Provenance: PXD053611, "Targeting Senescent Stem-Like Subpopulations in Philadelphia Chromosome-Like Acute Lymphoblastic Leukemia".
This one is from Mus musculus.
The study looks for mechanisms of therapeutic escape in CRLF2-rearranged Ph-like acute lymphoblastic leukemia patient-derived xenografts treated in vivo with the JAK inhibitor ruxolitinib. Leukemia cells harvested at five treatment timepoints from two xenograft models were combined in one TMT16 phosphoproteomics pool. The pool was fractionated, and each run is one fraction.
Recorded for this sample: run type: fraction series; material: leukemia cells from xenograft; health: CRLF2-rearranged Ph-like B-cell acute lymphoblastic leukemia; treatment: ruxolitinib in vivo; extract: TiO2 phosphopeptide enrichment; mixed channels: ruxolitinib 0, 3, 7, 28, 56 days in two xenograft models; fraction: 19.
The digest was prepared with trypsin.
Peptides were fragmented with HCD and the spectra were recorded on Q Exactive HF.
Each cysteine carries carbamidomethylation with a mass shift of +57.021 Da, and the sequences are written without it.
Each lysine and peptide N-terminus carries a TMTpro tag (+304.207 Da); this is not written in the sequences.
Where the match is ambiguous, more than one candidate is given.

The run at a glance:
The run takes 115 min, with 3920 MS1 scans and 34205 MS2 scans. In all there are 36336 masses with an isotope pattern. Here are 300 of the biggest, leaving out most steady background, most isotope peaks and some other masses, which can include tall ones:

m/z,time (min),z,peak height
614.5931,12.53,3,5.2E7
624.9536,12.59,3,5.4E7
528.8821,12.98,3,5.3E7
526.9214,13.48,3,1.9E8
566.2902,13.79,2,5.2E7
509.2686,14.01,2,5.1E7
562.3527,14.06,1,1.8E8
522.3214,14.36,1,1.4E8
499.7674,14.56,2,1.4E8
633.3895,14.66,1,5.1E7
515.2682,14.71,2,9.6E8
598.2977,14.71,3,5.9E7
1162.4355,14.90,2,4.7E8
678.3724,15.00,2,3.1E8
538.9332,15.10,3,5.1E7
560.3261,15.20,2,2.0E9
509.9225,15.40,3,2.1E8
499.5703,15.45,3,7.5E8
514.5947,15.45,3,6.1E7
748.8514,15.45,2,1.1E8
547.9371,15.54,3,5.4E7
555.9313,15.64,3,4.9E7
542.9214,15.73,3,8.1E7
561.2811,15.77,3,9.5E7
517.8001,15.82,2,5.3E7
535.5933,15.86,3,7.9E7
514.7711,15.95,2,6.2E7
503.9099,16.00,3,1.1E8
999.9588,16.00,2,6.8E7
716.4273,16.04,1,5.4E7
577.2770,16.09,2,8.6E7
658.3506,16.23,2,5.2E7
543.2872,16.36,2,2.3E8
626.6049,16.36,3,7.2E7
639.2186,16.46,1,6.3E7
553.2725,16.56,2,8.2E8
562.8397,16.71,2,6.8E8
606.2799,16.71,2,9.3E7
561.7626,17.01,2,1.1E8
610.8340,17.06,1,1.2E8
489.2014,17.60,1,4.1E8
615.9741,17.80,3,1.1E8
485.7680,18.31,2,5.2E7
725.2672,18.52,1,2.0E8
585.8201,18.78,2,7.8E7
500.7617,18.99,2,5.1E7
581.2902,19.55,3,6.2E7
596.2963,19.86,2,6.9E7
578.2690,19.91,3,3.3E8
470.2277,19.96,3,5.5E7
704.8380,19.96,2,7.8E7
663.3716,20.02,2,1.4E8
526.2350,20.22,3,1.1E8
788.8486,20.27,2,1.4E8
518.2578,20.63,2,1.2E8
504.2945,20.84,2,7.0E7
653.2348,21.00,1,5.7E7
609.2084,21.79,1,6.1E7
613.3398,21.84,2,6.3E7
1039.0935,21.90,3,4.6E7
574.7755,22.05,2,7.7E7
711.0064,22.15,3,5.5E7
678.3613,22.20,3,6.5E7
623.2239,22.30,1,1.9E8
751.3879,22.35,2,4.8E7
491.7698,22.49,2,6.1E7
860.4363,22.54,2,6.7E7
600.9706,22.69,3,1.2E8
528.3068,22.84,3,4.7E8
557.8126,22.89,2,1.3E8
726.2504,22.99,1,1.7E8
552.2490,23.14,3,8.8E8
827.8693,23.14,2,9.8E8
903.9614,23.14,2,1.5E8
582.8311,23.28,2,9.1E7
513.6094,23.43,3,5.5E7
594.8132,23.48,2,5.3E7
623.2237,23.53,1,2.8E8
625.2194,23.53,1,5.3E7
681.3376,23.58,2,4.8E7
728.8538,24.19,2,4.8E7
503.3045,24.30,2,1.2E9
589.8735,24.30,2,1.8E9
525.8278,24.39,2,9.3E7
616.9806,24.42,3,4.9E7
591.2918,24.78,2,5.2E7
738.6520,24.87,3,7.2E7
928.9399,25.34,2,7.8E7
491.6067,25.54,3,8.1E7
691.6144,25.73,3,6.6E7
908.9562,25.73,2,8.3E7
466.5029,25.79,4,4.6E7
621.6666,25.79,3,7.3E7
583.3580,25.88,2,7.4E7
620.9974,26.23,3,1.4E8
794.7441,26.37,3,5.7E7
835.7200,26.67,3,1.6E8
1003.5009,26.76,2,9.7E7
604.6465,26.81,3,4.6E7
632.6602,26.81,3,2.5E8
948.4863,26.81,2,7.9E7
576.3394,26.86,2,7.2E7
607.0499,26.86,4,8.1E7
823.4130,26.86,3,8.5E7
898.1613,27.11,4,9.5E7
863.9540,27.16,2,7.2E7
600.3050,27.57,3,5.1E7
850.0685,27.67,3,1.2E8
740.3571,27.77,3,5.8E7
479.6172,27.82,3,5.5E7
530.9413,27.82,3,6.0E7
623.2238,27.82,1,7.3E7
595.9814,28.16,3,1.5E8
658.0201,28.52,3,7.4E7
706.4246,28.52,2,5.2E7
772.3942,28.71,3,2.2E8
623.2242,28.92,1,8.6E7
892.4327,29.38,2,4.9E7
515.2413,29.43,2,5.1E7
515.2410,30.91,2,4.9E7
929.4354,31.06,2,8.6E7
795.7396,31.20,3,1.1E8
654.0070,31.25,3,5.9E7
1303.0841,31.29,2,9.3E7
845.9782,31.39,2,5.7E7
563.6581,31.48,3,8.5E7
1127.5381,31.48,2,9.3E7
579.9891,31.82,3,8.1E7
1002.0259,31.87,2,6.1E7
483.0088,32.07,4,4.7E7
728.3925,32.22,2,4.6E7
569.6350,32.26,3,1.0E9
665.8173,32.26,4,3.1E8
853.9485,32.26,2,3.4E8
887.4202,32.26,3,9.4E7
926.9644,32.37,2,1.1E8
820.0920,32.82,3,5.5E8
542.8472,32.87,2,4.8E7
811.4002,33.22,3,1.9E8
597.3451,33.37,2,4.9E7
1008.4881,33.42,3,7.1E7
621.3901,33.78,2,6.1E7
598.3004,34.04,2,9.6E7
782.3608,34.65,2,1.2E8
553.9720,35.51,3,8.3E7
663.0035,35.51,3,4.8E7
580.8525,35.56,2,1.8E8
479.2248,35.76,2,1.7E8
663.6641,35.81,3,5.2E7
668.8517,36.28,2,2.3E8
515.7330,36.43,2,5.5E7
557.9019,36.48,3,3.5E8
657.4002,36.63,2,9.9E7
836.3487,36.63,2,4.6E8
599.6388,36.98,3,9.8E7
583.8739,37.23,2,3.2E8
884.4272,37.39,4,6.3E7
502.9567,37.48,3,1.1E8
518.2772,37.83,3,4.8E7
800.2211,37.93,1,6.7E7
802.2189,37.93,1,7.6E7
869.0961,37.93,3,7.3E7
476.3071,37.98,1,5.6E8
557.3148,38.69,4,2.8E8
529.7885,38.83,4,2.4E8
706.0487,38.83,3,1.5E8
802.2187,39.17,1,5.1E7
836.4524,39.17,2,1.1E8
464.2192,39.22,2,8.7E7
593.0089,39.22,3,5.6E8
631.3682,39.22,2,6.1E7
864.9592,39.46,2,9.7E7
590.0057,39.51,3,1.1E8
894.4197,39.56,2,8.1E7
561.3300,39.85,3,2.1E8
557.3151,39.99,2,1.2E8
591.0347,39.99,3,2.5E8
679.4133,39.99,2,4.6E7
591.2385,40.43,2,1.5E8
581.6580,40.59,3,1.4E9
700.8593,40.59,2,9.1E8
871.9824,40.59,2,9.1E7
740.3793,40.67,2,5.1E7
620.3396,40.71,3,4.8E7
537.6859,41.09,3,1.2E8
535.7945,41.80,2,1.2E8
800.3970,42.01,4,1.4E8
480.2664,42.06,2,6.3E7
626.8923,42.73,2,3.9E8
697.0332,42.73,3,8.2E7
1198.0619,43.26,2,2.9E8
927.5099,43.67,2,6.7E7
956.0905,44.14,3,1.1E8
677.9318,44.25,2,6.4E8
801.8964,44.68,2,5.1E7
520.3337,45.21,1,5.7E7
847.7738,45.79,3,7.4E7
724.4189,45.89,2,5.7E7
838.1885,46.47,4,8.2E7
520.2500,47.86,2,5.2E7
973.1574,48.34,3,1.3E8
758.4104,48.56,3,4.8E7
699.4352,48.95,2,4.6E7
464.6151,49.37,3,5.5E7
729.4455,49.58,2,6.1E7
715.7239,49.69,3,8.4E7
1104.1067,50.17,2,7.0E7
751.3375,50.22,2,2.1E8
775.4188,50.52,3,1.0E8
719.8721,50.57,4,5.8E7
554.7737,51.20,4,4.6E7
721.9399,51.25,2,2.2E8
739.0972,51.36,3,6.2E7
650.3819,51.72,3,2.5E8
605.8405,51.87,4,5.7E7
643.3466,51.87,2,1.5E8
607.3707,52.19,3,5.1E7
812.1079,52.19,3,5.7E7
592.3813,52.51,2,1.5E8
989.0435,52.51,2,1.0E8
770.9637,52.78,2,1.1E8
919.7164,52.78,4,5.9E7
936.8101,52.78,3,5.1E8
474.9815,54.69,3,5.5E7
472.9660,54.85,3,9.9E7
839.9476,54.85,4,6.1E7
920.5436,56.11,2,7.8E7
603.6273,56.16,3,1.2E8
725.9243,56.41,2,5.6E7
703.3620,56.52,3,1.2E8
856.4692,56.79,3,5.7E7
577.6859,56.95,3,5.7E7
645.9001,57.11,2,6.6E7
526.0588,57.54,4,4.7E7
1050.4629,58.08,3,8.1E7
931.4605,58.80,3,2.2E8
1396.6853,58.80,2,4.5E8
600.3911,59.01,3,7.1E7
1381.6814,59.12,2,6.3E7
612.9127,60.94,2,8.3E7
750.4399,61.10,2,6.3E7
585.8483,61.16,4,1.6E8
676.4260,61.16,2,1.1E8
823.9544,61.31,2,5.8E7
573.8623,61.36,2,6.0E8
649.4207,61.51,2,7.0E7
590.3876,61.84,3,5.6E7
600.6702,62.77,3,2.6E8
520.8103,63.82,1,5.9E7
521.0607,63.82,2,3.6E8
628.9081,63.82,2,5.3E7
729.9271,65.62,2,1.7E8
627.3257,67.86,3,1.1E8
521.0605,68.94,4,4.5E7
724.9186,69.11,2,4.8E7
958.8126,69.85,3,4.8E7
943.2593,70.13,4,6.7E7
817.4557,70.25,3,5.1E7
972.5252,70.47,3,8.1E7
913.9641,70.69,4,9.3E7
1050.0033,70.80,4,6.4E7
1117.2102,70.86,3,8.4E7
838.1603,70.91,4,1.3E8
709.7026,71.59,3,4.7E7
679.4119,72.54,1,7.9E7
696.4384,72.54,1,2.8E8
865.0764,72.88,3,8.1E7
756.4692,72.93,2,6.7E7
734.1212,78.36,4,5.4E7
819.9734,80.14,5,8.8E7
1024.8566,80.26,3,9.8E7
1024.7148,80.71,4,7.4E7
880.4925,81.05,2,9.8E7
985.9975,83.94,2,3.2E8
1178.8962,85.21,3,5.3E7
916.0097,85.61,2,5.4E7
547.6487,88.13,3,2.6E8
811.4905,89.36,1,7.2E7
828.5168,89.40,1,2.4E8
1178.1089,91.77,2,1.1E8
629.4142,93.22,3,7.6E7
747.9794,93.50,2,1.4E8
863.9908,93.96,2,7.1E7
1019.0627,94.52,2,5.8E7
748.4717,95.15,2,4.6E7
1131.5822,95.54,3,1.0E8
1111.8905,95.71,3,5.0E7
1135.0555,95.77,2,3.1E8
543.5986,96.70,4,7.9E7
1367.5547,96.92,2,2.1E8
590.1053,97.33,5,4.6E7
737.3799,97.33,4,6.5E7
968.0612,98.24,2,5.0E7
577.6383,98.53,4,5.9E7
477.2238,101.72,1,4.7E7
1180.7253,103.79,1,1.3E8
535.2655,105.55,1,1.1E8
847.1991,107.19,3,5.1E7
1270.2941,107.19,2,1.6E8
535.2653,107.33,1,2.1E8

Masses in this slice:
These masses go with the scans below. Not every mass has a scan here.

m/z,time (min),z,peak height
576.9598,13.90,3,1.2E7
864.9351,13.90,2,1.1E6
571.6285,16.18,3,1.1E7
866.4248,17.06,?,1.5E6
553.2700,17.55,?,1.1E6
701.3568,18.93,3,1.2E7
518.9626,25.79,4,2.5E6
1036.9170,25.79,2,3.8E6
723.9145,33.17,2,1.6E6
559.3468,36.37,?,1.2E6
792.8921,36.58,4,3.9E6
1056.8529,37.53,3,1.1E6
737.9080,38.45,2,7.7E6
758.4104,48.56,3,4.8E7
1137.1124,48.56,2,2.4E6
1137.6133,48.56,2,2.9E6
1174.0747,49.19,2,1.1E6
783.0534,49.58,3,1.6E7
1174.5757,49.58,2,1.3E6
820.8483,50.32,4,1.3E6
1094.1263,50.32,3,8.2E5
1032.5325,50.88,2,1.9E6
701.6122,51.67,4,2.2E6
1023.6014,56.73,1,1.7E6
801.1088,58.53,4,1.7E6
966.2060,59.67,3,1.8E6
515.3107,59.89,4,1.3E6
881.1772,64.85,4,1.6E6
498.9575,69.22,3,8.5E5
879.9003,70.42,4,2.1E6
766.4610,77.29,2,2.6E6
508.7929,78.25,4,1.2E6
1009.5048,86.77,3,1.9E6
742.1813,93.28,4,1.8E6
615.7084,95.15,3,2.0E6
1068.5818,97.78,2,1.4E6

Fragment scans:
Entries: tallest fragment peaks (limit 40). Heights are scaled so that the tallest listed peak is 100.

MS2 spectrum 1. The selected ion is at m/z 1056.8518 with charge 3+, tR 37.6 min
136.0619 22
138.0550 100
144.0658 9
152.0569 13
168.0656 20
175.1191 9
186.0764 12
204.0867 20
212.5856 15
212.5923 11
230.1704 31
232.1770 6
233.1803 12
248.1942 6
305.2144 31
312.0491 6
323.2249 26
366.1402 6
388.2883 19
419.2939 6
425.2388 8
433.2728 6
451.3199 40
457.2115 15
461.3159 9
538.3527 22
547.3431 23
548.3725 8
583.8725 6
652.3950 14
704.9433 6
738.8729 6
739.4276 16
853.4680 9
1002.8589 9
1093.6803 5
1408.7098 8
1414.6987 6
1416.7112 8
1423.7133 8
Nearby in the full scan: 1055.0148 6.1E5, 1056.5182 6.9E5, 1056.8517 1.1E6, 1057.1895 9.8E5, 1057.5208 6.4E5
Interpreted peaks: 451.3199: y_1; 538.3527: y_2; 652.3950: y_3; 739.4276: y_4; 853.4680: y_5; 461.3159: b_1; 1093.6803: b_4-H3PO4; 547.3431: b_4-H3PO4^2; 738.8729: b_8-NH3^2; 305.2144: cleaved tag
Call: RKMS[+79.9663]GGSTM[+15.9949]SSGGGNTNNSNSK selected as M+1
Confidence: 70%

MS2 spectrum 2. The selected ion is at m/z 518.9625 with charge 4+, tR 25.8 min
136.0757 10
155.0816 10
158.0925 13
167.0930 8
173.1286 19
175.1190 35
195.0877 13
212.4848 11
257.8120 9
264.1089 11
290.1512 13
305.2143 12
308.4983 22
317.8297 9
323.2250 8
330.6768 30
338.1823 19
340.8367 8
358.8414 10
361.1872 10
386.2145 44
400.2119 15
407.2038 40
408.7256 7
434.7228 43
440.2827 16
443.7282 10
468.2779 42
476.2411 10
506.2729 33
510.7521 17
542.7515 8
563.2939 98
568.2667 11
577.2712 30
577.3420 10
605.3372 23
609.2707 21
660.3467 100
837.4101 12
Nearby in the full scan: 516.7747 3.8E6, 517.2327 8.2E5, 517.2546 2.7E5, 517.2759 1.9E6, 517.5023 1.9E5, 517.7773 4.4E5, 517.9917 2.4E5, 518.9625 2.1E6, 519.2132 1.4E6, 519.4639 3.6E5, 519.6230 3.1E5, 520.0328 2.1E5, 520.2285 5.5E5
Interpreted peaks: 175.1190: y_1; 338.1823: y_2; 468.2779: b_1; 605.3372: b_2; 400.2119: b_4^2; 443.7282: b_5^2; 158.0925: y_1-NH3; 407.2038: y_3-H3PO4; 506.2729: y_4-H3PO4; 563.2939: y_5-H3PO4; 660.3467: y_6-H3PO4; 330.6768: y_6-H3PO4^2; 434.7228: b_5-H2O^2; 609.2707: b_8-H3PO4^2; 440.2827: a_1; 577.3420: a_2; 155.0816: PG internal; 167.0930: HG-CO internal; 195.0877: HG internal; 136.0757: immonium Y; 305.2143: cleaved tag
Call: YHGHSM[+15.9949]S[+79.9663]DPGVS[+79.9663]YR
Confidence: 55%
Close rivals: YHGHS[+79.9663]M[+15.9949]SDPGVS[+79.9663]YR [45%]

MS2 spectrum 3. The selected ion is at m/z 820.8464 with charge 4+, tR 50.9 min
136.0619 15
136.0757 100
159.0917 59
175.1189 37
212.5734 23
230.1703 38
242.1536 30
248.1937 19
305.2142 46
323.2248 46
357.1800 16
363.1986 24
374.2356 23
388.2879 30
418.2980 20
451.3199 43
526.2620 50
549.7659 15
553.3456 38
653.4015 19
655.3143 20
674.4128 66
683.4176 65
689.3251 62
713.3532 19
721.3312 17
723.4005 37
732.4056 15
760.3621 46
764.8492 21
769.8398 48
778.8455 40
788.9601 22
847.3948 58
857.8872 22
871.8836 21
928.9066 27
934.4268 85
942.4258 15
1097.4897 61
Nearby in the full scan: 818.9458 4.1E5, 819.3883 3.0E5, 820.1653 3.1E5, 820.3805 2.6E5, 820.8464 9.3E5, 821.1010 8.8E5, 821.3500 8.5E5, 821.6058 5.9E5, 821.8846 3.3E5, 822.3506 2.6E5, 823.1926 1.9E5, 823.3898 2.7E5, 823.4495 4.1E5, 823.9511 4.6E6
Interpreted peaks: 175.1189: y_1; 363.1986: y_3; 526.2620: y_4; 689.3251: y_5; 760.3621: y_6; 847.3948: y_7; 934.4268: y_8; 1097.4897: y_9; 713.3532: b_4-H3PO4; 357.1800: b_4-H3PO4^2; 942.4258: b_6-H3PO4; 549.7659: b_7-H3PO4^2; 655.3143: b_9-H3PO4^2; 778.8455: b_11-H3PO4^2; 871.8836: b_12-H3PO4^2; 928.9066: b_13-H3PO4^2; 136.0757: immonium Y; 159.0917: immonium W; 305.2142: cleaved tag
Call: S[+79.9663]HSDNDRPNCSWNTQYSSAYYTSR
Confidence: 95%

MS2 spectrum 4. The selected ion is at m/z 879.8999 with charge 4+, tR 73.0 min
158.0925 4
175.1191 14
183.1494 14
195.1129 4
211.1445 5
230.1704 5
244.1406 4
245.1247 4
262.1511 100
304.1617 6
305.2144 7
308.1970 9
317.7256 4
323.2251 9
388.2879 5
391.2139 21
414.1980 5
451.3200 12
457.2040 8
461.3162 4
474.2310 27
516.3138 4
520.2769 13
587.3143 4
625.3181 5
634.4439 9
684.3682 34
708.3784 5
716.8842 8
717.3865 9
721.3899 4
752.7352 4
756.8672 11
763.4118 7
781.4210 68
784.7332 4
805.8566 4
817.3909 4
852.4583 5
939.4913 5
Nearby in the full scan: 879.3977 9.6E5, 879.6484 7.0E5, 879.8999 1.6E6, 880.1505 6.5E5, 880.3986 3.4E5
Interpreted peaks: no assignments
Call: unidentified

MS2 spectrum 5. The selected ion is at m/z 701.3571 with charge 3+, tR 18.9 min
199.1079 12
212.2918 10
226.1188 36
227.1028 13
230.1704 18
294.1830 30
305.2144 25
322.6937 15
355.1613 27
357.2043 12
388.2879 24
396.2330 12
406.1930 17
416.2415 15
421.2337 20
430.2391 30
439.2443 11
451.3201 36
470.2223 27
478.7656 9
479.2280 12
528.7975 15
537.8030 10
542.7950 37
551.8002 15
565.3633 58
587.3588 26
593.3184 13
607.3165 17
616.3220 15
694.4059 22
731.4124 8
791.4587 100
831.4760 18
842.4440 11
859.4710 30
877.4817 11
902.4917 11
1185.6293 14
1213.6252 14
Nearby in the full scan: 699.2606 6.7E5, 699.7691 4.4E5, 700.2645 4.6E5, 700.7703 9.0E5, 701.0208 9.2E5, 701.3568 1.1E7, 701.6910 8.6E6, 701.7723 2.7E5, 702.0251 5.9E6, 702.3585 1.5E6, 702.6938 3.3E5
Interpreted peaks: no assignments
Call: unidentified

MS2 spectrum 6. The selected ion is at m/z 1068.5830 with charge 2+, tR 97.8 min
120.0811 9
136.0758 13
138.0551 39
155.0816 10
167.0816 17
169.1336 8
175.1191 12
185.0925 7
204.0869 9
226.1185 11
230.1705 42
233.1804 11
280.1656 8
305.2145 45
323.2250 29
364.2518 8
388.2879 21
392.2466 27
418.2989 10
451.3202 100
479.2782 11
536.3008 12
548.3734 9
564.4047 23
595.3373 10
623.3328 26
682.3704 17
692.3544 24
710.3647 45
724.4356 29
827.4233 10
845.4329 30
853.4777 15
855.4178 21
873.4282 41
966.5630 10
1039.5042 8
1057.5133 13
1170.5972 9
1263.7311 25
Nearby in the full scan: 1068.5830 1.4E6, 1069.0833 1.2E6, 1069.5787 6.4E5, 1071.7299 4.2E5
Interpreted peaks: 451.3202: y_1; 564.4047: y_2; 724.4356: y_3; 853.4777: y_4; 966.5630: y_5; 1263.7311: y_8; 392.2466: b_1; 479.2782: b_2; 536.3008: b_3; 623.3328: b_4; 710.3647: b_5; 873.4282: b_6; 1057.5133: b_8; 1170.5972: b_9; 692.3544: b_5-H2O; 855.4178: b_6-H2O; 1039.5042: b_8-H2O; 364.2518: a_1; 595.3373: a_4; 682.3704: a_5; 845.4329: a_6; 167.0816: PS-H2O internal; 185.0925: PS internal; 136.0758: immonium Y; 305.2145: cleaved tag
Call: SSGSSYPSLLQ[+0.9840]CLK
Confidence: 99%

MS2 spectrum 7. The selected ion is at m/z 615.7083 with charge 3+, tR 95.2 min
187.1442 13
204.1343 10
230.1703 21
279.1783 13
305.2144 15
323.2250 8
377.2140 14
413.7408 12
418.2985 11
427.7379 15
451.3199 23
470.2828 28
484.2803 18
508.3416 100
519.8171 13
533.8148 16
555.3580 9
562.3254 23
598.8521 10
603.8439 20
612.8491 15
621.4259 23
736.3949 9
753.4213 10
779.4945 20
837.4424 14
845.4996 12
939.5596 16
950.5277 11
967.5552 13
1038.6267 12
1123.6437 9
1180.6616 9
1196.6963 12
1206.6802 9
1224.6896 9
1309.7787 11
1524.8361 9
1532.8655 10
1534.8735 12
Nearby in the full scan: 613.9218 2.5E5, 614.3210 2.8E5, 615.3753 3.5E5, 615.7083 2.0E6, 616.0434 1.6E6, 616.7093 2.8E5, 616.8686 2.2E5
Interpreted peaks: 451.3199: y_1; 508.3416: y_2; 621.4259: y_3; 779.4945: y_5; 753.4213: b_3; 377.2140: b_3^2; 427.7379: b_4^2; 967.5552: b_5; 484.2803: b_5^2; 533.8148: b_6^2; 1123.6437: b_7; 562.3254: b_7^2; 1224.6896: b_8; 612.8491: b_8^2; 736.3949: b_3-NH3; 837.4424: b_4-NH3; 950.5277: b_5-NH3; 1206.6802: b_8-H2O; 603.8439: b_8-H2O^2; 939.5596: a_5; 1196.6963: a_8; 305.2144: cleaved tag
Call: RYETLVGTIGK
Confidence: 99%

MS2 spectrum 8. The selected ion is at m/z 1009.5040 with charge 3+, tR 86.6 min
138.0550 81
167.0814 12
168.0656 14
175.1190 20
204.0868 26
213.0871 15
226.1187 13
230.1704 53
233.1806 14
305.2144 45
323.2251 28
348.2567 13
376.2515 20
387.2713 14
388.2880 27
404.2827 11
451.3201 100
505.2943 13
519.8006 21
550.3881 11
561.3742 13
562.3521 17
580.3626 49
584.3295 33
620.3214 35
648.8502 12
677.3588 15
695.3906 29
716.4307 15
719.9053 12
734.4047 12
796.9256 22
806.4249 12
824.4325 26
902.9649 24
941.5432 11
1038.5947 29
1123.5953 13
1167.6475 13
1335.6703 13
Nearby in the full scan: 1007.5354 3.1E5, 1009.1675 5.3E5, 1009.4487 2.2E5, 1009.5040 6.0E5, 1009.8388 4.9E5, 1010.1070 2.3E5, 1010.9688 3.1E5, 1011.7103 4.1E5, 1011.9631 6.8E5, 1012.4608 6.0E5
Interpreted peaks: 451.3201: y_1; 580.3626: y_2; 695.3906: y_3; 824.4325: y_4; 1123.5953: y_6; 1335.6703: y_8; 376.2515: b_1; 505.2943: b_2; 620.3214: b_3; 1167.6475: b_5; 584.3295: b_5^2; 648.8502: b_6^2; 677.3588: b_7^2; 562.3521: y_2-H2O; 806.4249: y_4-H2O; 796.9256: b_10-H3PO4^2; 902.9649: b_12-H3PO4^2; 348.2567: a_1; 213.0871: PD internal; 734.4047: KDEG internal; 305.2144: cleaved tag
Call: AEDKDEGIGS[+79.9663]PDIWEDEK selected as M+1
Confidence: 99%

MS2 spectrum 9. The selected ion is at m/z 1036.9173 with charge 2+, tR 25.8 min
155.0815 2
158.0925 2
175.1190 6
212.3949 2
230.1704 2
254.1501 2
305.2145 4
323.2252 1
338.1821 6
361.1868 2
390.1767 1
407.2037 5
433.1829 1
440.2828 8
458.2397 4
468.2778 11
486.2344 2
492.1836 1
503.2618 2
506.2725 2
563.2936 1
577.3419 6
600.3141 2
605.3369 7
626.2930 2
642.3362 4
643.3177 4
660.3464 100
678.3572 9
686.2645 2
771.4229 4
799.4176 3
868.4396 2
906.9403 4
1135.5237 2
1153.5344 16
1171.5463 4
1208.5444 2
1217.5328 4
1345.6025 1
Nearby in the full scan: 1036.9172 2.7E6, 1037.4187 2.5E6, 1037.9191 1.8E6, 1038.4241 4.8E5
Interpreted peaks: 175.1190: y_1; 338.1821: y_2; 468.2778: b_1; 605.3369: b_2; 799.4176: b_4; 158.0925: y_1-NH3; 407.2037: y_3-H3PO4; 506.2725: y_4-H3PO4; 563.2936: y_5-H3PO4; 660.3464: y_6-H3PO4; 868.4396: b_5-H3PO4; 1217.5328: b_8-H3PO4; 440.2828: a_1; 577.3419: a_2; 771.4229: a_4; 155.0815: PG internal; 254.1501: PGV internal; 305.2145: cleaved tag
Call: YHGHS[+79.9663]M[+15.9949]SDPGVS[+79.9663]YR
Confidence: 75%
Close rivals: YHGHSM[+15.9949]S[+79.9663]DPGVS[+79.9663]YR [20%]

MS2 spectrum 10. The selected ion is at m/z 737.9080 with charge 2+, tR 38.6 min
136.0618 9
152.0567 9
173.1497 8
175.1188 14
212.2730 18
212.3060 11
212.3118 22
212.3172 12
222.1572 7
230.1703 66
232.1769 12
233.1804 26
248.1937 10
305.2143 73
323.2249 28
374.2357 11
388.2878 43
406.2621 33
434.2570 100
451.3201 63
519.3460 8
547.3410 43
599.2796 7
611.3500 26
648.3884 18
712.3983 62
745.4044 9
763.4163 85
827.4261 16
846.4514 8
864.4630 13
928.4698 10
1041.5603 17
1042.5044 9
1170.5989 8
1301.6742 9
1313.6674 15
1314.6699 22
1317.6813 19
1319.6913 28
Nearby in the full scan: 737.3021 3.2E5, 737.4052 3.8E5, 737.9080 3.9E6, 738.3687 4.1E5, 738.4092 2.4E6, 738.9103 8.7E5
Interpreted peaks: 451.3201: y_1; 611.3500: y_2; 712.3983: y_3; 827.4261: y_4; 928.4698: y_5; 1041.5603: y_6; 434.2570: b_1; 547.3410: b_2; 648.3884: b_3; 763.4163: b_4; 864.4630: b_5; 745.4044: b_4-H2O; 846.4514: b_5-H2O; 406.2621: a_1; 519.3460: a_2; 305.2143: cleaved tag
Call: ELTDTCK
Confidence: 99%

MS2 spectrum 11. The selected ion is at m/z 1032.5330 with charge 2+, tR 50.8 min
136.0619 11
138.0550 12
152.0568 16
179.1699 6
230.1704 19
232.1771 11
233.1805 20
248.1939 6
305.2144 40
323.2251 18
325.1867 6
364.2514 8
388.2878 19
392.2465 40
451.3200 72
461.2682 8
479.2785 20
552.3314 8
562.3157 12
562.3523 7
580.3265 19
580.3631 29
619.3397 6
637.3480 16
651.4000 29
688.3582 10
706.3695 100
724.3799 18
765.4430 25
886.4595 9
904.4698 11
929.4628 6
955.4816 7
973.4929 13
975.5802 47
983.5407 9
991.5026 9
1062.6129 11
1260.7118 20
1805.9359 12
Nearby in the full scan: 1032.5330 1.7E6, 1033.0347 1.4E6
Interpreted peaks: 451.3200: y_1; 580.3631: y_2; 651.4000: y_3; 765.4430: y_4; 975.5802: y_6; 1062.6129: y_7; 1260.7118: y_9; 392.2465: b_1; 479.2785: b_2; 580.3265: b_3; 637.3480: b_4; 562.3523: y_2-H2O; 461.2682: b_2-H2O; 562.3157: b_3-H2O; 619.3397: b_4-H2O; 706.3695: b_5-H3PO4; 904.4698: b_7-H3PO4; 991.5026: b_8-H3PO4; 364.2514: a_1; 552.3314: a_3; 983.5407: precursor-H3PO4^2; 325.1867: PIN internal; 305.2144: cleaved tag
Call: SSTGS[+79.9663]PTSPINAEK
Confidence: 85%
Close rivals: SSTGSPT[+79.9663]SPINAEK [10%]

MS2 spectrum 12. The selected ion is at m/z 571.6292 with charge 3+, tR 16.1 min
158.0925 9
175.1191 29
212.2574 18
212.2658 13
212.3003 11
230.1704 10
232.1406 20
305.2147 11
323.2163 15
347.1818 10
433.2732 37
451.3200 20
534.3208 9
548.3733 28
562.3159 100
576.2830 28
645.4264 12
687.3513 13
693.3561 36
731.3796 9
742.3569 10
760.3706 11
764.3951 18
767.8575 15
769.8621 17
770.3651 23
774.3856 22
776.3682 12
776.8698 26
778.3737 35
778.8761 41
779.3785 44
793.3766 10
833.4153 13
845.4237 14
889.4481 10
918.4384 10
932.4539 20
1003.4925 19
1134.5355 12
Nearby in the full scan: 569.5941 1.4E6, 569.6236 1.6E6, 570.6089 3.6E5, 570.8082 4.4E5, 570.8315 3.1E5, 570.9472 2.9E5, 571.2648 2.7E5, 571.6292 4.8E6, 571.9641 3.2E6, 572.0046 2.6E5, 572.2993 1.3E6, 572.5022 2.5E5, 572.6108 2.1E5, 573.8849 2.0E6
Interpreted peaks: 175.1191: y_1; 232.1406: y_2; 576.2830: y_11^2; 433.2732: b_1; 562.3159: b_2; 693.3561: b_3; 764.3951: b_4; 158.0925: y_1-NH3; 687.3513: y_6-NH3; 774.3856: y_7-NH3; 845.4237: y_8-NH3; 932.4539: y_9-NH3; 1003.4925: y_10-NH3; 1134.5355: y_11-NH3; 833.4153: b_5-H2O; 534.3208: a_2; 305.2147: cleaved tag
Call: QEMASASSSQR[+14.0157]GR
Confidence: 85%

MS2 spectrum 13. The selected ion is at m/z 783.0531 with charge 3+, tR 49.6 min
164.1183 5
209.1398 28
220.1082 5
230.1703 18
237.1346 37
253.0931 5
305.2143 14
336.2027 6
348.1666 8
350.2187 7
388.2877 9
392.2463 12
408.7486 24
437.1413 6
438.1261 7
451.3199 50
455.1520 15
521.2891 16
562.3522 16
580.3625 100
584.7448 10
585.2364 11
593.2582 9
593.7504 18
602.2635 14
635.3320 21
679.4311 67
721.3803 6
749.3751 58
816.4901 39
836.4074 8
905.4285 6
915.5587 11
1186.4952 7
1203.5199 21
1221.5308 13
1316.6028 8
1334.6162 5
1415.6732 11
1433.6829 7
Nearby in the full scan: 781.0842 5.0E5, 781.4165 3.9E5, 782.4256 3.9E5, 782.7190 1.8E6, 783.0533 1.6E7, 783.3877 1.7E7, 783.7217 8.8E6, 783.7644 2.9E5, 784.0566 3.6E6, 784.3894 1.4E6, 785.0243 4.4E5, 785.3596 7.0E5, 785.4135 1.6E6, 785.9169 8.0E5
Interpreted peaks: 451.3199: y_1; 580.3625: y_2; 679.4311: y_3; 816.4901: y_4; 408.7486: y_4^2; 915.5587: y_5; 392.2463: b_1; 521.2891: b_2; 635.3320: b_3; 749.3751: b_4; 836.4074: b_5; 562.3522: y_2-H2O; 905.4285: b_6-H3PO4; 1221.5308: b_9-H3PO4; 1334.6162: b_10-H3PO4; 1433.6829: b_11-H3PO4; 721.3803: a_4; 209.1398: VH-CO internal; 237.1346: VH internal; 336.2027: VHV internal; 350.2187: IVH internal; 305.2143: cleaved tag
Call: SENNSS[+79.9663]NSDIVHVEK
Confidence: 55%
Close rivals: SENNSSNS[+79.9663]DIVHVEK [40%]

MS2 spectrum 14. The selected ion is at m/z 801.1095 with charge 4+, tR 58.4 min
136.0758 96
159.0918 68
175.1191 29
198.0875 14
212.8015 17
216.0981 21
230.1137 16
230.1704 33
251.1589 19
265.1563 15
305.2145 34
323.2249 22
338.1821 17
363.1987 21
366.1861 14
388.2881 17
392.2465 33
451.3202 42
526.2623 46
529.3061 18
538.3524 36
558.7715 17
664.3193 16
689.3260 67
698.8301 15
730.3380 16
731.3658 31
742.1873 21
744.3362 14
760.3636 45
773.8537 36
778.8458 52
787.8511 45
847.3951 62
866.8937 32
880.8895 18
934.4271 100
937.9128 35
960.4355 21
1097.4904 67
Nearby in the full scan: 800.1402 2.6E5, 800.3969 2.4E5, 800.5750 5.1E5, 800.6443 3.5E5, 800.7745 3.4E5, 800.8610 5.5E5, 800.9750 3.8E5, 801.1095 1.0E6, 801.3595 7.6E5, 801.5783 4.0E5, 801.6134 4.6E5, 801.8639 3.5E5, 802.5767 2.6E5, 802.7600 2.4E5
Interpreted peaks: 175.1191: y_1; 363.1987: y_3; 526.2623: y_4; 689.3260: y_5; 760.3636: y_6; 847.3951: y_7; 934.4271: y_8; 1097.4904: y_9; 392.2465: b_1; 529.3061: b_2; 265.1563: b_2^2; 731.3658: b_4; 366.1861: b_4^2; 960.4355: b_6; 558.7715: b_7^2; 664.3193: b_9^2; 744.3362: b_10^2; 787.8511: b_11^2; 880.8895: b_12^2; 937.9128: b_13^2; 778.8458: b_11-H2O^2; 198.0875: NT-H2O internal; 216.0981: NT internal; 230.1137: TQ internal; 136.0758: immonium Y; 159.0918: immonium W; 305.2145: cleaved tag
Call: SHSDNDRPNCSWNTQYSSAYYTSR selected as M+1
Confidence: 99%

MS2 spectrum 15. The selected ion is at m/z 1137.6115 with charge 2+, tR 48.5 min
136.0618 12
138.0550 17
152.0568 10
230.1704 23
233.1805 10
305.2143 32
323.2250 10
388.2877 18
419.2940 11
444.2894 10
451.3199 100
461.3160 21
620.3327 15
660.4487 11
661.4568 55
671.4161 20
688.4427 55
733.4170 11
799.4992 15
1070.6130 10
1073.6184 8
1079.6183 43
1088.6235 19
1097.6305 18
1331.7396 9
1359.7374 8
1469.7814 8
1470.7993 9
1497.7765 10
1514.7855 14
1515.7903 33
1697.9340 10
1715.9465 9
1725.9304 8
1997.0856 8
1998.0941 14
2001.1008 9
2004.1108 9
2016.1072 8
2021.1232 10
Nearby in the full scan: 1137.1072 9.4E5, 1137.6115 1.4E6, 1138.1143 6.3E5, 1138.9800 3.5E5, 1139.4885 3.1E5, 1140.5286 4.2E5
Interpreted peaks: 451.3199: y_1; 661.4568: y_3; 461.3160: b_1; 688.4427: b_3; 671.4161: b_3-NH3; 1514.7855: b_13-H3PO4; 660.4487: a_3; 305.2143: cleaved tag; 1515.7903: b_13-H3PO4 iso1
Call: RINPPSSGGTSSS[+79.9663]PIK selected as M+1
Confidence: 35%
Close rivals: RINPPS[+79.9663]SGGTSSSPIK selected as M+1 [10%]; RINPPSS[+79.9663]GGTSSSPIK selected as M+1 [10%]; RINPPSSGGTS[+79.9663]SSPIK selected as M+1 [5%]

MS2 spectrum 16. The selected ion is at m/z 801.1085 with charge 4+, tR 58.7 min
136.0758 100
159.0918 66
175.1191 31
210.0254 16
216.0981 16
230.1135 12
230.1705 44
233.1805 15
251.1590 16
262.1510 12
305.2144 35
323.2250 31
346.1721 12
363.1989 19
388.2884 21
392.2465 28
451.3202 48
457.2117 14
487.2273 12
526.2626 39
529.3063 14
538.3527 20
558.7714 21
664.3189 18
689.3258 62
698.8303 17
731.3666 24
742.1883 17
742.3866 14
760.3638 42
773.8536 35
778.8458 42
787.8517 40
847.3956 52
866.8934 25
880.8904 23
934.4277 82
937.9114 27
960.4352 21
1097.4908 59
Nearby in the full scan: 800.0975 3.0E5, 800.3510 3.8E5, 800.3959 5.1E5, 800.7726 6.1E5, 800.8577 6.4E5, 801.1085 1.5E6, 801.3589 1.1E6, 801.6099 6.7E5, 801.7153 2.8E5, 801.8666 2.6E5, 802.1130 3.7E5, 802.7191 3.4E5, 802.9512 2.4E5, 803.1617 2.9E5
Interpreted peaks: 175.1191: y_1; 262.1510: y_2; 363.1989: y_3; 526.2626: y_4; 689.3258: y_5; 760.3638: y_6; 847.3956: y_7; 934.4277: y_8; 1097.4908: y_9; 392.2465: b_1; 529.3063: b_2; 731.3666: b_4; 960.4352: b_6; 558.7714: b_7^2; 664.3189: b_9^2; 787.8517: b_11^2; 880.8904: b_12^2; 937.9114: b_13^2; 346.1721: y_3-NH3; 778.8458: b_11-H2O^2; 216.0981: NT internal; 230.1135: TQ internal; 136.0758: immonium Y; 159.0918: immonium W; 305.2144: cleaved tag
Call: SHSDNDRPNCSWNTQYSSAYYTSR selected as M+1
Confidence: 99%

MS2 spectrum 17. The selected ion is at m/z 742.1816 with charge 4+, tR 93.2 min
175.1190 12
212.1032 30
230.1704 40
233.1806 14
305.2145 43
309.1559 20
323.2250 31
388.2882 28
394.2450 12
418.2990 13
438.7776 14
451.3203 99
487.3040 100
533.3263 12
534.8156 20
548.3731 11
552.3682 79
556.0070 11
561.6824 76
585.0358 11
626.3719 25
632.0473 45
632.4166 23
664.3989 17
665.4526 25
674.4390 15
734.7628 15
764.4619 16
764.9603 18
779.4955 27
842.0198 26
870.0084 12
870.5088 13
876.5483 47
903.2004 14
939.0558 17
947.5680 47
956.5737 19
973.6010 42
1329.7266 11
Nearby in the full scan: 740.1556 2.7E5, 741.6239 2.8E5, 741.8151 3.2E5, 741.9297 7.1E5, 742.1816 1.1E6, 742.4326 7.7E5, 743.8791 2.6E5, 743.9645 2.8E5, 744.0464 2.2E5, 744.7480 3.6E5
Interpreted peaks: 451.3203: y_1; 552.3682: y_2; 665.4526: y_3; 779.4955: y_4; 876.5483: y_5; 438.7776: y_5^2; 973.6010: y_6; 487.3040: y_6^2; 674.4390: b_3; 534.8156: b_7^2; 956.5737: y_6-NH3; 842.0198: b_10-H3PO4^2; 947.5680: b_12-H3PO4^2; 212.1032: PN internal; 309.1559: PNP internal; 305.2145: cleaved tag
Call: RGRPPAEKLS[+79.9663]PNPPNLTK selected as M+1
Confidence: 99%

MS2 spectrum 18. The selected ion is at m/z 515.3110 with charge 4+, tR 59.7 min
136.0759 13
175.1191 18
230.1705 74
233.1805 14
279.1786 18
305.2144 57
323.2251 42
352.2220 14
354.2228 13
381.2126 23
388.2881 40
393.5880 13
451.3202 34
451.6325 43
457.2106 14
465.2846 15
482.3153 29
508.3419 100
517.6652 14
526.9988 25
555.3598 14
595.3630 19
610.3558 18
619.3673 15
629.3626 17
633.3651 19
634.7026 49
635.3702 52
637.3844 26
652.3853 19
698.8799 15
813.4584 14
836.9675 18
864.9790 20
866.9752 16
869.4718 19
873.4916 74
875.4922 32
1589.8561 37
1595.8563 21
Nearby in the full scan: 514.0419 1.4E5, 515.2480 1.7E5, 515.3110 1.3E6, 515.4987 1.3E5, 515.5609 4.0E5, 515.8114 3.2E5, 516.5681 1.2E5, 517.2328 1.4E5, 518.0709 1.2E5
Interpreted peaks: 451.3202: y_1; 508.3419: y_2; 637.3844: y_3; 619.3673: y_3-H2O; 482.3153: b_3-NH3^2; 595.3630: b_5-NH3^2; 652.3853: b_6-NH3^2; 305.2144: cleaved tag
Call: RKSPENTEGK
Confidence: 90%

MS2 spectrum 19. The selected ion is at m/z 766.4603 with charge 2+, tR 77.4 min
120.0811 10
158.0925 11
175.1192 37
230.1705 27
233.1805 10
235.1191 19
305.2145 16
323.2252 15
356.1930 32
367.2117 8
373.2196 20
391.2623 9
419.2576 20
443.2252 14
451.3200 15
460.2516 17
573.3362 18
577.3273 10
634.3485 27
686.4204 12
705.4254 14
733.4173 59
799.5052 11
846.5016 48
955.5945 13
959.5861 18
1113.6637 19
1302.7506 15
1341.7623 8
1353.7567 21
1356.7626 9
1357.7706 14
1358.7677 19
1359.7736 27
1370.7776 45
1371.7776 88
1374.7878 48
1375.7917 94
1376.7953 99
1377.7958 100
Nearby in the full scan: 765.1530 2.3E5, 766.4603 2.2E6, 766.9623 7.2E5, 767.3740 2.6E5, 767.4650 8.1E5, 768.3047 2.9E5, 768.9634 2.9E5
Interpreted peaks: 175.1192: y_1; 373.2196: y_3; 460.2516: y_4; 573.3362: y_5; 686.4204: y_6; 799.5052: y_7; 955.5945: y_9; 1113.6637: y_11; 419.2576: b_1; 577.3273: b_3; 634.3485: b_4; 733.4173: b_5; 846.5016: b_6; 959.5861: b_7; 158.0925: y_1-NH3; 356.1930: y_3-NH3; 443.2252: y_4-NH3; 391.2623: a_1; 705.4254: a_5; 305.2145: cleaved tag
Call: NGTGVLILSPTR
Confidence: 99%

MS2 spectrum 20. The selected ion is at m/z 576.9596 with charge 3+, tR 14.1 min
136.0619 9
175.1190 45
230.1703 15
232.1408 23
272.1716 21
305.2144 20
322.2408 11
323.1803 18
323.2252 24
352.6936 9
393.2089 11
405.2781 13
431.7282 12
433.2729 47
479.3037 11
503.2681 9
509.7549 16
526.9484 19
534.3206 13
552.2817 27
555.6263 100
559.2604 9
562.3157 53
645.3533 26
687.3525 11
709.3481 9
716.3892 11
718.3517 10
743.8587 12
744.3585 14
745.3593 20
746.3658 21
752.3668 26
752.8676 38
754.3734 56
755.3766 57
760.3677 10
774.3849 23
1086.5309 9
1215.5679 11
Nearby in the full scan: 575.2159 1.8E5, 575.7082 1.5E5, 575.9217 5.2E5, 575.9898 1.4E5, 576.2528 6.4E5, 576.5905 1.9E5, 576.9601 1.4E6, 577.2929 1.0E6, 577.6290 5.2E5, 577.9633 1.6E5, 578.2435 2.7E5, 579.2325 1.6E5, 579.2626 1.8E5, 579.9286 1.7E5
Compared with scan 12, this peptide measures about 15.99 Da heavier. The peaks in common include scan 12's b_1, b_2, y_1 and y_2. Moved by the same mass: scan 12's b_3 to 709.3481.
Interpreted peaks: 175.1190: y_1; 232.1408: y_2; 352.6936: y_6^2; 431.7282: y_8^2; 433.2729: b_1; 562.3157: b_2; 709.3481: b_3; 687.3525: y_6-NH3; 774.3849: y_7-NH3; 645.3533: b_3-CH4SO; 716.3892: b_4-CH4SO; 405.2781: a_1; 534.3206: a_2; 555.6263: precursor-CH4SO^3; 305.2144: cleaved tag
Call: QEM[+15.9949]ASASSSQR[+14.0157]GR
Confidence: 85%

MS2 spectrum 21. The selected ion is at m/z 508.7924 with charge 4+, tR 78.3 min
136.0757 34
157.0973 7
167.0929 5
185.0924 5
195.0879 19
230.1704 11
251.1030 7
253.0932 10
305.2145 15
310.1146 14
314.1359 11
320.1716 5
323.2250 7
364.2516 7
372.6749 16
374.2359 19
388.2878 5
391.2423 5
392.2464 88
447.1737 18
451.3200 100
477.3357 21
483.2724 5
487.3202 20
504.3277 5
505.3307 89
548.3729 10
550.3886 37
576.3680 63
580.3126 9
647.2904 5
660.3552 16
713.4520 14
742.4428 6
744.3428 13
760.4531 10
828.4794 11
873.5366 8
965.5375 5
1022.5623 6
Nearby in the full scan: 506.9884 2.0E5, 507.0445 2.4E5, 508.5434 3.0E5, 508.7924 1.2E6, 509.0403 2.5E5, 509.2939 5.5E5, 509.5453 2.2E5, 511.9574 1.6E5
Interpreted peaks: 451.3200: y_1; 550.3886: y_2; 713.4520: y_3; 828.4794: y_4; 965.5375: y_5; 483.2724: y_5^2; 1022.5623: y_6; 580.3126: y_7^2; 392.2464: b_1; 505.3307: b_2; 576.3680: b_3; 760.4531: b_5; 873.5366: b_6; 660.3552: b_10^2; 487.3202: b_2-H2O; 742.4428: b_5-H2O; 364.2516: a_1; 477.3357: a_2; 548.3729: a_3; 157.0973: PS-CO internal; 167.0929: HG-CO internal; 185.0924: PS internal; 195.0879: HG internal; 253.0932: HD internal; 310.1146: GHD internal; 447.1737: HGHD internal; 136.0757: immonium Y; 305.2145: cleaved tag
Call: SLAPSIHGHDYVK
Confidence: 99%

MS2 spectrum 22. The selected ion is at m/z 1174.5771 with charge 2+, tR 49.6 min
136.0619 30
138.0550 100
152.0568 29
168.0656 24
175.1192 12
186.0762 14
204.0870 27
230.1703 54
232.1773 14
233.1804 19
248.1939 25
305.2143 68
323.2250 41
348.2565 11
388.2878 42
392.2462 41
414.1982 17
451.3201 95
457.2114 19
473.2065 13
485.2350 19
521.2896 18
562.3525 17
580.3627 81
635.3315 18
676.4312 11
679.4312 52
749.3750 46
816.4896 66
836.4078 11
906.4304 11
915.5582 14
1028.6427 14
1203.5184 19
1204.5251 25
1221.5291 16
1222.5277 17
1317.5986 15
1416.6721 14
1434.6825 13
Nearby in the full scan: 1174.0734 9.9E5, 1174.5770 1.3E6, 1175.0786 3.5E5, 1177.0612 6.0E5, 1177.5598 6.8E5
Interpreted peaks: 451.3201: y_1; 580.3627: y_2; 679.4312: y_3; 816.4896: y_4; 915.5582: y_5; 1028.6427: y_6; 392.2462: b_1; 521.2896: b_2; 635.3315: b_3; 749.3750: b_4; 836.4078: b_5; 562.3525: y_2-H2O; 1221.5291: b_9-H3PO4; 305.2143: cleaved tag; 1222.5277: b_9-H3PO4 iso1
Call: SENNSS[+79.9663]NSDIVHVEK selected as M+1
Confidence: 60%
Close rivals: SENNSSNS[+79.9663]DIVHVEK selected as M+1 [35%]

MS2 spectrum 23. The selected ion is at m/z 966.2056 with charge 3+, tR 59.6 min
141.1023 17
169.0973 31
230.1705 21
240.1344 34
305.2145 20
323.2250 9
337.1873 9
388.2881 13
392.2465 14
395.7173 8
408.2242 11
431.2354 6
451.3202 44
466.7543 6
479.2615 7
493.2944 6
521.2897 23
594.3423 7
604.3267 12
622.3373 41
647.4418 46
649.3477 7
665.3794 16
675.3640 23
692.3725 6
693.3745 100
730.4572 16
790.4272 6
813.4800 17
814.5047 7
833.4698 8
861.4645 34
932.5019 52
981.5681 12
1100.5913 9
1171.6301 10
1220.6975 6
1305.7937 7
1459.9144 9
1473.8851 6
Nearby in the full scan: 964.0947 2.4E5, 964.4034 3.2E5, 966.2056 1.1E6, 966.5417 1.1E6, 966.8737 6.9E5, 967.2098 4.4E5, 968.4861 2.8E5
Interpreted peaks: 451.3202: y_1; 647.4418: y_3; 392.2465: b_1; 521.2897: b_2; 622.3373: b_3; 693.3745: b_4; 790.4272: b_5; 861.4645: b_6; 932.5019: b_7; 1100.5913: b_9; 1171.6301: b_10; 1459.9144: y_8-H3PO4; 730.4572: y_8-H3PO4^2; 814.5047: y_10-H3PO4^2; 604.3267: b_3-H2O; 675.3640: b_4-H2O; 493.2944: a_2; 594.3423: a_3; 665.3794: a_4; 833.4698: a_6; 141.1023: AP-CO internal; 169.0973: AP internal; 240.1344: APA internal; 337.1873: PAAP internal; 408.2242: PAAPA internal; 479.2615: PAAPAA internal; 305.2145: cleaved tag
Call: SETAPAAPAAPAPAEKT[+79.9663]PVK
Confidence: 99%

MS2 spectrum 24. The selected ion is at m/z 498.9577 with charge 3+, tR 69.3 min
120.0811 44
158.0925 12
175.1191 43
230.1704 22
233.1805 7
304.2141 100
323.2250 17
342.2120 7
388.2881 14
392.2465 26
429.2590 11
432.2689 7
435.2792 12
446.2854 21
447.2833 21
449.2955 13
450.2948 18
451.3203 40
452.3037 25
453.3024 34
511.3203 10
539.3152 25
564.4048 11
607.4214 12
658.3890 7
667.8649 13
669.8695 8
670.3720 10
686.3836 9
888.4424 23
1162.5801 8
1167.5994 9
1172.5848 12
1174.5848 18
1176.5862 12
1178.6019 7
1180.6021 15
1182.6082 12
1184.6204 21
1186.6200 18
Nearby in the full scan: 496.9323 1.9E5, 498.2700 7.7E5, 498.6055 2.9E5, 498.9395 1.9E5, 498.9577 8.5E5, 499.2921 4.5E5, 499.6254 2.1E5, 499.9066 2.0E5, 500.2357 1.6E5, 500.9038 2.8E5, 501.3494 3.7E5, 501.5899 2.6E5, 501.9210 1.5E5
Interpreted peaks: 175.1191: y_1; 607.4214: y_2; 304.2141: y_2^2; 392.2465: b_1; 539.3152: b_2; 686.3836: b_3; 888.4424: b_5; 158.0925: y_1-NH3; 511.3203: a_2; 658.3890: a_3; 120.0811: immonium F
Call: SFFSDKR
Confidence: 60%

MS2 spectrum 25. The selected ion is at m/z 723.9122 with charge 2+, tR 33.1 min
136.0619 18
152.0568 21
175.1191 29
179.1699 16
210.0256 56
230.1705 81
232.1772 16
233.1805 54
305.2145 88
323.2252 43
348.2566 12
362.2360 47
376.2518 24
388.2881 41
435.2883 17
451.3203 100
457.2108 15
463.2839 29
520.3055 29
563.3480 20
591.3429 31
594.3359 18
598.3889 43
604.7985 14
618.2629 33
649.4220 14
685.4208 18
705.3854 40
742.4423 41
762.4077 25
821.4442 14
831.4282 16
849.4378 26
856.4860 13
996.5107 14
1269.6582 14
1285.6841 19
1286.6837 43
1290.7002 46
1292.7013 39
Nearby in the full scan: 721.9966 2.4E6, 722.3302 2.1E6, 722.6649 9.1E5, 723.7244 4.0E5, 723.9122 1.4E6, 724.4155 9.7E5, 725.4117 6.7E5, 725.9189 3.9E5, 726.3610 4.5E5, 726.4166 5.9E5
Interpreted peaks: 451.3203: y_1; 598.3889: y_2; 685.4208: y_3; 742.4423: y_4; 856.4860: y_5; 362.2360: b_1; 463.2839: b_2; 520.3055: b_3; 591.3429: b_4; 705.3854: b_5; 762.4077: b_6; 849.4378: b_7; 996.5107: b_8; 831.4282: b_7-H2O; 435.2883: a_2; 563.3480: a_4; 821.4442: a_7; 305.2145: cleaved tag
Call: GTGANGSFK
Confidence: 99%

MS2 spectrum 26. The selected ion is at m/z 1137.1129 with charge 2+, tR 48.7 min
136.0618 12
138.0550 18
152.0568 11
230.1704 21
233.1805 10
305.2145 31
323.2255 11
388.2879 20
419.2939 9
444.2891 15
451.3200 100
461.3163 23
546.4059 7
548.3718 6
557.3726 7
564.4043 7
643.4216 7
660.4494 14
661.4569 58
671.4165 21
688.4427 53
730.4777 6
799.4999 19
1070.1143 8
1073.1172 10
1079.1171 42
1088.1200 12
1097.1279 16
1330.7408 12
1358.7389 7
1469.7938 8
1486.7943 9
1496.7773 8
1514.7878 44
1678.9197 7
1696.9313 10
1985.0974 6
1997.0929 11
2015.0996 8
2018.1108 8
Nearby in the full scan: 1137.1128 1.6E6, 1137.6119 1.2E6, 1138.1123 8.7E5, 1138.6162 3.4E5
Interpreted peaks: 451.3200: y_1; 564.4043: y_2; 661.4569: y_3; 461.3163: b_1; 688.4427: b_3; 1358.7389: b_11; 730.4777: y_4-H3PO4; 557.3726: b_2-NH3; 671.4165: b_3-NH3; 1514.7878: b_13-H3PO4; 546.4059: a_2; 660.4494: a_3; 1330.7408: a_11; 1088.1200: precursor-H3PO4^2; 305.2145: cleaved tag
Call: RINPPSSGGTSSS[+79.9663]PIK
Confidence: 85%

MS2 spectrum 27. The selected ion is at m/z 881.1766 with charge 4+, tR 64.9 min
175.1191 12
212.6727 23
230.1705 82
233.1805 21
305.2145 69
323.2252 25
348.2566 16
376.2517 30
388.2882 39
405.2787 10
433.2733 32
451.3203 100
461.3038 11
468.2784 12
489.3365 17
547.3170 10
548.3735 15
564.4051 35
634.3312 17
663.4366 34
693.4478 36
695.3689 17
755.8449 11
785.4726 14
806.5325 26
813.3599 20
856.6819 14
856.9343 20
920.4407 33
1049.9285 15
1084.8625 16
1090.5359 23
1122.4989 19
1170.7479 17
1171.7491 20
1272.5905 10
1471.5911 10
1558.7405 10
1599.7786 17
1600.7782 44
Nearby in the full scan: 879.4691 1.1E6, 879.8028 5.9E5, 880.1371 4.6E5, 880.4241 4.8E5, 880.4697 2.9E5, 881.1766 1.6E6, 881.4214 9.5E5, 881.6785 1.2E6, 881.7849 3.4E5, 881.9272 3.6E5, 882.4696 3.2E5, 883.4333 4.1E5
Interpreted peaks: 451.3203: y_1; 564.4051: y_2; 693.4478: y_3; 806.5325: y_4; 663.4366: y_6^2; 785.4726: y_8^2; 433.2733: b_1; 547.3170: b_2; 920.4407: b_6; 1122.4989: b_8; 755.8449: b_11-H3PO4^2; 813.3599: b_12-H3PO4^2; 1049.9285: b_16-H3PO4^2; 405.2787: a_1; 856.6819: precursor-H3PO4^4; 305.2145: cleaved tag; 856.9343: precursor-H3PO4^4 iso1
Call: QNGSNDSDRYS[+79.9663]DNDEDSKIELK
Confidence: 90%
Close rivals: QNGSNDS[+79.9663]DRYSDNDEDSKIELK [5%]

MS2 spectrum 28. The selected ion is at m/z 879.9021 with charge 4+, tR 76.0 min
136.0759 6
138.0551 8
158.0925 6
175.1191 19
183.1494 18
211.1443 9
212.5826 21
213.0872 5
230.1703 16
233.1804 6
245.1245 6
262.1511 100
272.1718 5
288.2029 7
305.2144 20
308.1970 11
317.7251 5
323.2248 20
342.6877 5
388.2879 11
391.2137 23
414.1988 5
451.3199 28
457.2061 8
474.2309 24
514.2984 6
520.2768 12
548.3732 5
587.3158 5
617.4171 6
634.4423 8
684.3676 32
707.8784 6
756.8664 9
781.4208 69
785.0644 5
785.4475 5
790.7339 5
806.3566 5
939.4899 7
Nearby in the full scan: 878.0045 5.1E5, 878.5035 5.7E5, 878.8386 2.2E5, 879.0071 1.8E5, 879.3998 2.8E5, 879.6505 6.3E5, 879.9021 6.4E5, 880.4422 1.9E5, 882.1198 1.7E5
Interpreted peaks: no assignments
Call: unknown

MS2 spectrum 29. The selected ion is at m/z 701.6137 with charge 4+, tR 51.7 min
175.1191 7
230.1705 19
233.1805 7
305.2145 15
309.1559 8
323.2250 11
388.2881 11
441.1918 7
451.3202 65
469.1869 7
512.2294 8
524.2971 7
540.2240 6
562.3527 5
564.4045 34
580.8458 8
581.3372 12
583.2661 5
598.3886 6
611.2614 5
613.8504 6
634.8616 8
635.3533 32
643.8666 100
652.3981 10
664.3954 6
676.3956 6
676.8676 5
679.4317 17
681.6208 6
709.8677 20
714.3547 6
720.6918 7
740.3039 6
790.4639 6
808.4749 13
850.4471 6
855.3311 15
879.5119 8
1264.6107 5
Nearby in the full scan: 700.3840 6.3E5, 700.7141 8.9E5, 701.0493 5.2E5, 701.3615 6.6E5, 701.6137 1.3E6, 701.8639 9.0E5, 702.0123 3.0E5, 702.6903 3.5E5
Interpreted peaks: 451.3202: y_1; 564.4045: y_2; 679.4317: y_3; 808.4749: y_4; 879.5119: y_5; 709.8677: y_10^2; 562.3527: b_3; 676.3956: b_4; 524.2971: b_8^2; 790.4639: y_4-H2O; 643.8666: b_10-H3PO4^2; 676.8676: precursor-H3PO4^4; 309.1559: PPN internal; 469.1869: PPNC internal; 540.2240: PPNCA internal; 611.2614: PPNCAA internal; 305.2145: cleaved tag
Call: GSLNASGRRT[+79.9663]PPNCAAEDIK selected as M+1
Confidence: 80%
Close rivals: GSLNAS[+79.9663]GRRTPPNCAAEDIK selected as M+1 [5%]

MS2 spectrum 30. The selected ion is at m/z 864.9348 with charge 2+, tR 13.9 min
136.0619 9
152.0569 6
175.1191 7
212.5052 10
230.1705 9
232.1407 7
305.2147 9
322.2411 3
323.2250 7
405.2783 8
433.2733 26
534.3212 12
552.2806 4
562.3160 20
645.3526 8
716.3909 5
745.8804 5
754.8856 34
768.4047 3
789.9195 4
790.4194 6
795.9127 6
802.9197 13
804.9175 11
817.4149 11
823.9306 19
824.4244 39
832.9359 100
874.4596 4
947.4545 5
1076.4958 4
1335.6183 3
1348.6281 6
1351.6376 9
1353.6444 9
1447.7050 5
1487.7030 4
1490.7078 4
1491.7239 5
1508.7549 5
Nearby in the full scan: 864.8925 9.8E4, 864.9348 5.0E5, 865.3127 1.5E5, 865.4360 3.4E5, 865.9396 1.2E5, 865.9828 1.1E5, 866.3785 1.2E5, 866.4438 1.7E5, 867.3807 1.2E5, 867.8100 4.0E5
Interpreted peaks: 175.1191: y_1; 232.1407: y_2; 433.2733: b_1; 562.3160: b_2; 645.3526: b_3-CH4SO; 716.3909: b_4-CH4SO; 874.4596: b_6-CH4SO; 405.2783: a_1; 534.3212: a_2; 832.9359: precursor-CH4SO^2; 305.2147: cleaved tag
Call: QEM[+15.9949]ASASSSQR[+14.0157]GR
Confidence: 35%

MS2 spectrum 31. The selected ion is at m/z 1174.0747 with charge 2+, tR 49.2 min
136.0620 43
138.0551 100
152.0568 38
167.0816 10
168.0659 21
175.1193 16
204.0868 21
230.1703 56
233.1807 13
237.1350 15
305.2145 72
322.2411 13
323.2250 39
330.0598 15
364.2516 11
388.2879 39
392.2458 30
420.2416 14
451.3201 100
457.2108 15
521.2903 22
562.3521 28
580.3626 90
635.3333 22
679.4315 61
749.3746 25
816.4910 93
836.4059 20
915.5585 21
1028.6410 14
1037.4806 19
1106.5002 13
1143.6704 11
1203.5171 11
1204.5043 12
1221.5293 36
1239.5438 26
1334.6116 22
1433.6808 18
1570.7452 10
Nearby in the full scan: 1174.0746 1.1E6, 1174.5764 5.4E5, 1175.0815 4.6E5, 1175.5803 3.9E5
Interpreted peaks: 451.3201: y_1; 580.3626: y_2; 679.4315: y_3; 816.4910: y_4; 915.5585: y_5; 1028.6410: y_6; 1143.6704: y_7; 392.2458: b_1; 521.2903: b_2; 635.3333: b_3; 749.3746: b_4; 836.4059: b_5; 1037.4806: b_7; 562.3521: y_2-H2O; 1106.5002: b_8-H3PO4; 1221.5293: b_9-H3PO4; 1334.6116: b_10-H3PO4; 1433.6808: b_11-H3PO4; 1570.7452: b_12-H3PO4; 364.2516: a_1; 237.1350: VH internal; 305.2145: cleaved tag
Call: SENNSSNS[+79.9663]DIVHVEK
Confidence: 95%

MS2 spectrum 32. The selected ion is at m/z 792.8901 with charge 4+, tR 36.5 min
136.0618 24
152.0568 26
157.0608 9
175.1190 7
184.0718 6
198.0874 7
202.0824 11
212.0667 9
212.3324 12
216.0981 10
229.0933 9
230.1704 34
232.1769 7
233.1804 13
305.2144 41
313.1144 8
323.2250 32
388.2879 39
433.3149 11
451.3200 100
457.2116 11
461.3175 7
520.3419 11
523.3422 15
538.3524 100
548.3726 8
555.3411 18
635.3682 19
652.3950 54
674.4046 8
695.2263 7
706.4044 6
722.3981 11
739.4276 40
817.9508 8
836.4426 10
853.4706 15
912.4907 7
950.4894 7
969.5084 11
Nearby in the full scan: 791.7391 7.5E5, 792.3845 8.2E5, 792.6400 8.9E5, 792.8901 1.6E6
Interpreted peaks: 451.3200: y_1; 538.3524: y_2; 652.3950: y_3; 739.4276: y_4; 853.4706: y_5; 461.3175: b_1; 520.3419: y_2-H2O; 635.3682: y_3-NH3; 722.3981: y_4-NH3; 836.4426: y_5-NH3; 950.4894: y_6-NH3; 555.3411: b_4-H3PO4^2; 706.4044: b_8-H3PO4^2; 184.0718: NS-H2O internal; 198.0874: NT-H2O internal; 202.0824: NS internal; 216.0981: NT internal; 229.0933: NN internal; 305.2144: cleaved tag
Call: RKM[+15.9949]S[+79.9663]GGSTMSSGGGNTNNSNSK selected as M+1
Confidence: 60%
Close rivals: RKM[+15.9949]S[+79.9663]GGSTMSSGGGN[+0.9840]TNNSNSK [10%]; RKM[+15.9949]SGGS[+79.9663]TMSSGGGNTNNSNSK selected as M+1 [5%]; RKM[+15.9949]S[+79.9663]GGSTMSSGGGNTN[+0.9840]NSNSK [5%]

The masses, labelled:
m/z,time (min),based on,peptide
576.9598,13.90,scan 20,QEM[+15.9949]ASASSSQR[+14.0157]GR
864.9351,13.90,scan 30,QEM[+15.9949]ASASSSQR[+14.0157]GR (only a guess)
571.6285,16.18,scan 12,QEMASASSSQR[+14.0157]GR
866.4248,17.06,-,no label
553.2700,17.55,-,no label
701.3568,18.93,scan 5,no label
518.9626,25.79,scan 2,YHGHSM[+15.9949]S[+79.9663]DPGVS[+79.9663]YR (site uncertain)
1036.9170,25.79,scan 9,YHGHS[+79.9663]M[+15.9949]SDPGVS[+79.9663]YR (site uncertain)
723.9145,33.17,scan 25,GTGANGSFK
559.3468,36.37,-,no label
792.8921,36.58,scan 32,RKM[+15.9949]S[+79.9663]GGSTMSSGGGNTNNSNSK selected as M+1 (uncertain)
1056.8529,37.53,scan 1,RKMS[+79.9663]GGSTM[+15.9949]SSGGGNTNNSNSK selected as M+1 (uncertain)
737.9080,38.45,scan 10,ELTDTCK
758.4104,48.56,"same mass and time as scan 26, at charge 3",RINPPSSGGTSSS[+79.9663]PIK
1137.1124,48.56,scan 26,RINPPSSGGTSSS[+79.9663]PIK
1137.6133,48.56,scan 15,RINPPSSGGTSSS[+79.9663]PIK selected as M+1 (only a guess)
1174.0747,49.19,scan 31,SENNSSNS[+79.9663]DIVHVEK
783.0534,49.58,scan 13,SENNSS[+79.9663]NSDIVHVEK (site uncertain)
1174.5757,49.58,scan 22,SENNSS[+79.9663]NSDIVHVEK selected as M+1 (site uncertain)
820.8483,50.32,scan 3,S[+79.9663]HSDNDRPNCSWNTQYSSAYYTSR
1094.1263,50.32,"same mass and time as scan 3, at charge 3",S[+79.9663]HSDNDRPNCSWNTQYSSAYYTSR
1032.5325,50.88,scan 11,SSTGS[+79.9663]PTSPINAEK (site uncertain)
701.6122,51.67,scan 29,GSLNASGRRT[+79.9663]PPNCAAEDIK selected as M+1 (site uncertain)
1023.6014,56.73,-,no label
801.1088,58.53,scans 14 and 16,SHSDNDRPNCSWNTQYSSAYYTSR selected as M+1
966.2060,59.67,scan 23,SETAPAAPAAPAPAEKT[+79.9663]PVK
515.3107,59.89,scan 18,RKSPENTEGK
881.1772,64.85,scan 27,QNGSNDSDRYS[+79.9663]DNDEDSKIELK (site uncertain)
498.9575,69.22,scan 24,SFFSDKR (uncertain)
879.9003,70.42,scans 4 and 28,no label
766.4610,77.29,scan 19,NGTGVLILSPTR
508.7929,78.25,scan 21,SLAPSIHGHDYVK
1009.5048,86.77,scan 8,AEDKDEGIGS[+79.9663]PDIWEDEK selected as M+1
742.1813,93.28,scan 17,RGRPPAEKLS[+79.9663]PNPPNLTK selected as M+1
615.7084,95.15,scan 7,RYETLVGTIGK
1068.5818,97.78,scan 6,SSGSSYPSLLQ[+0.9840]CLK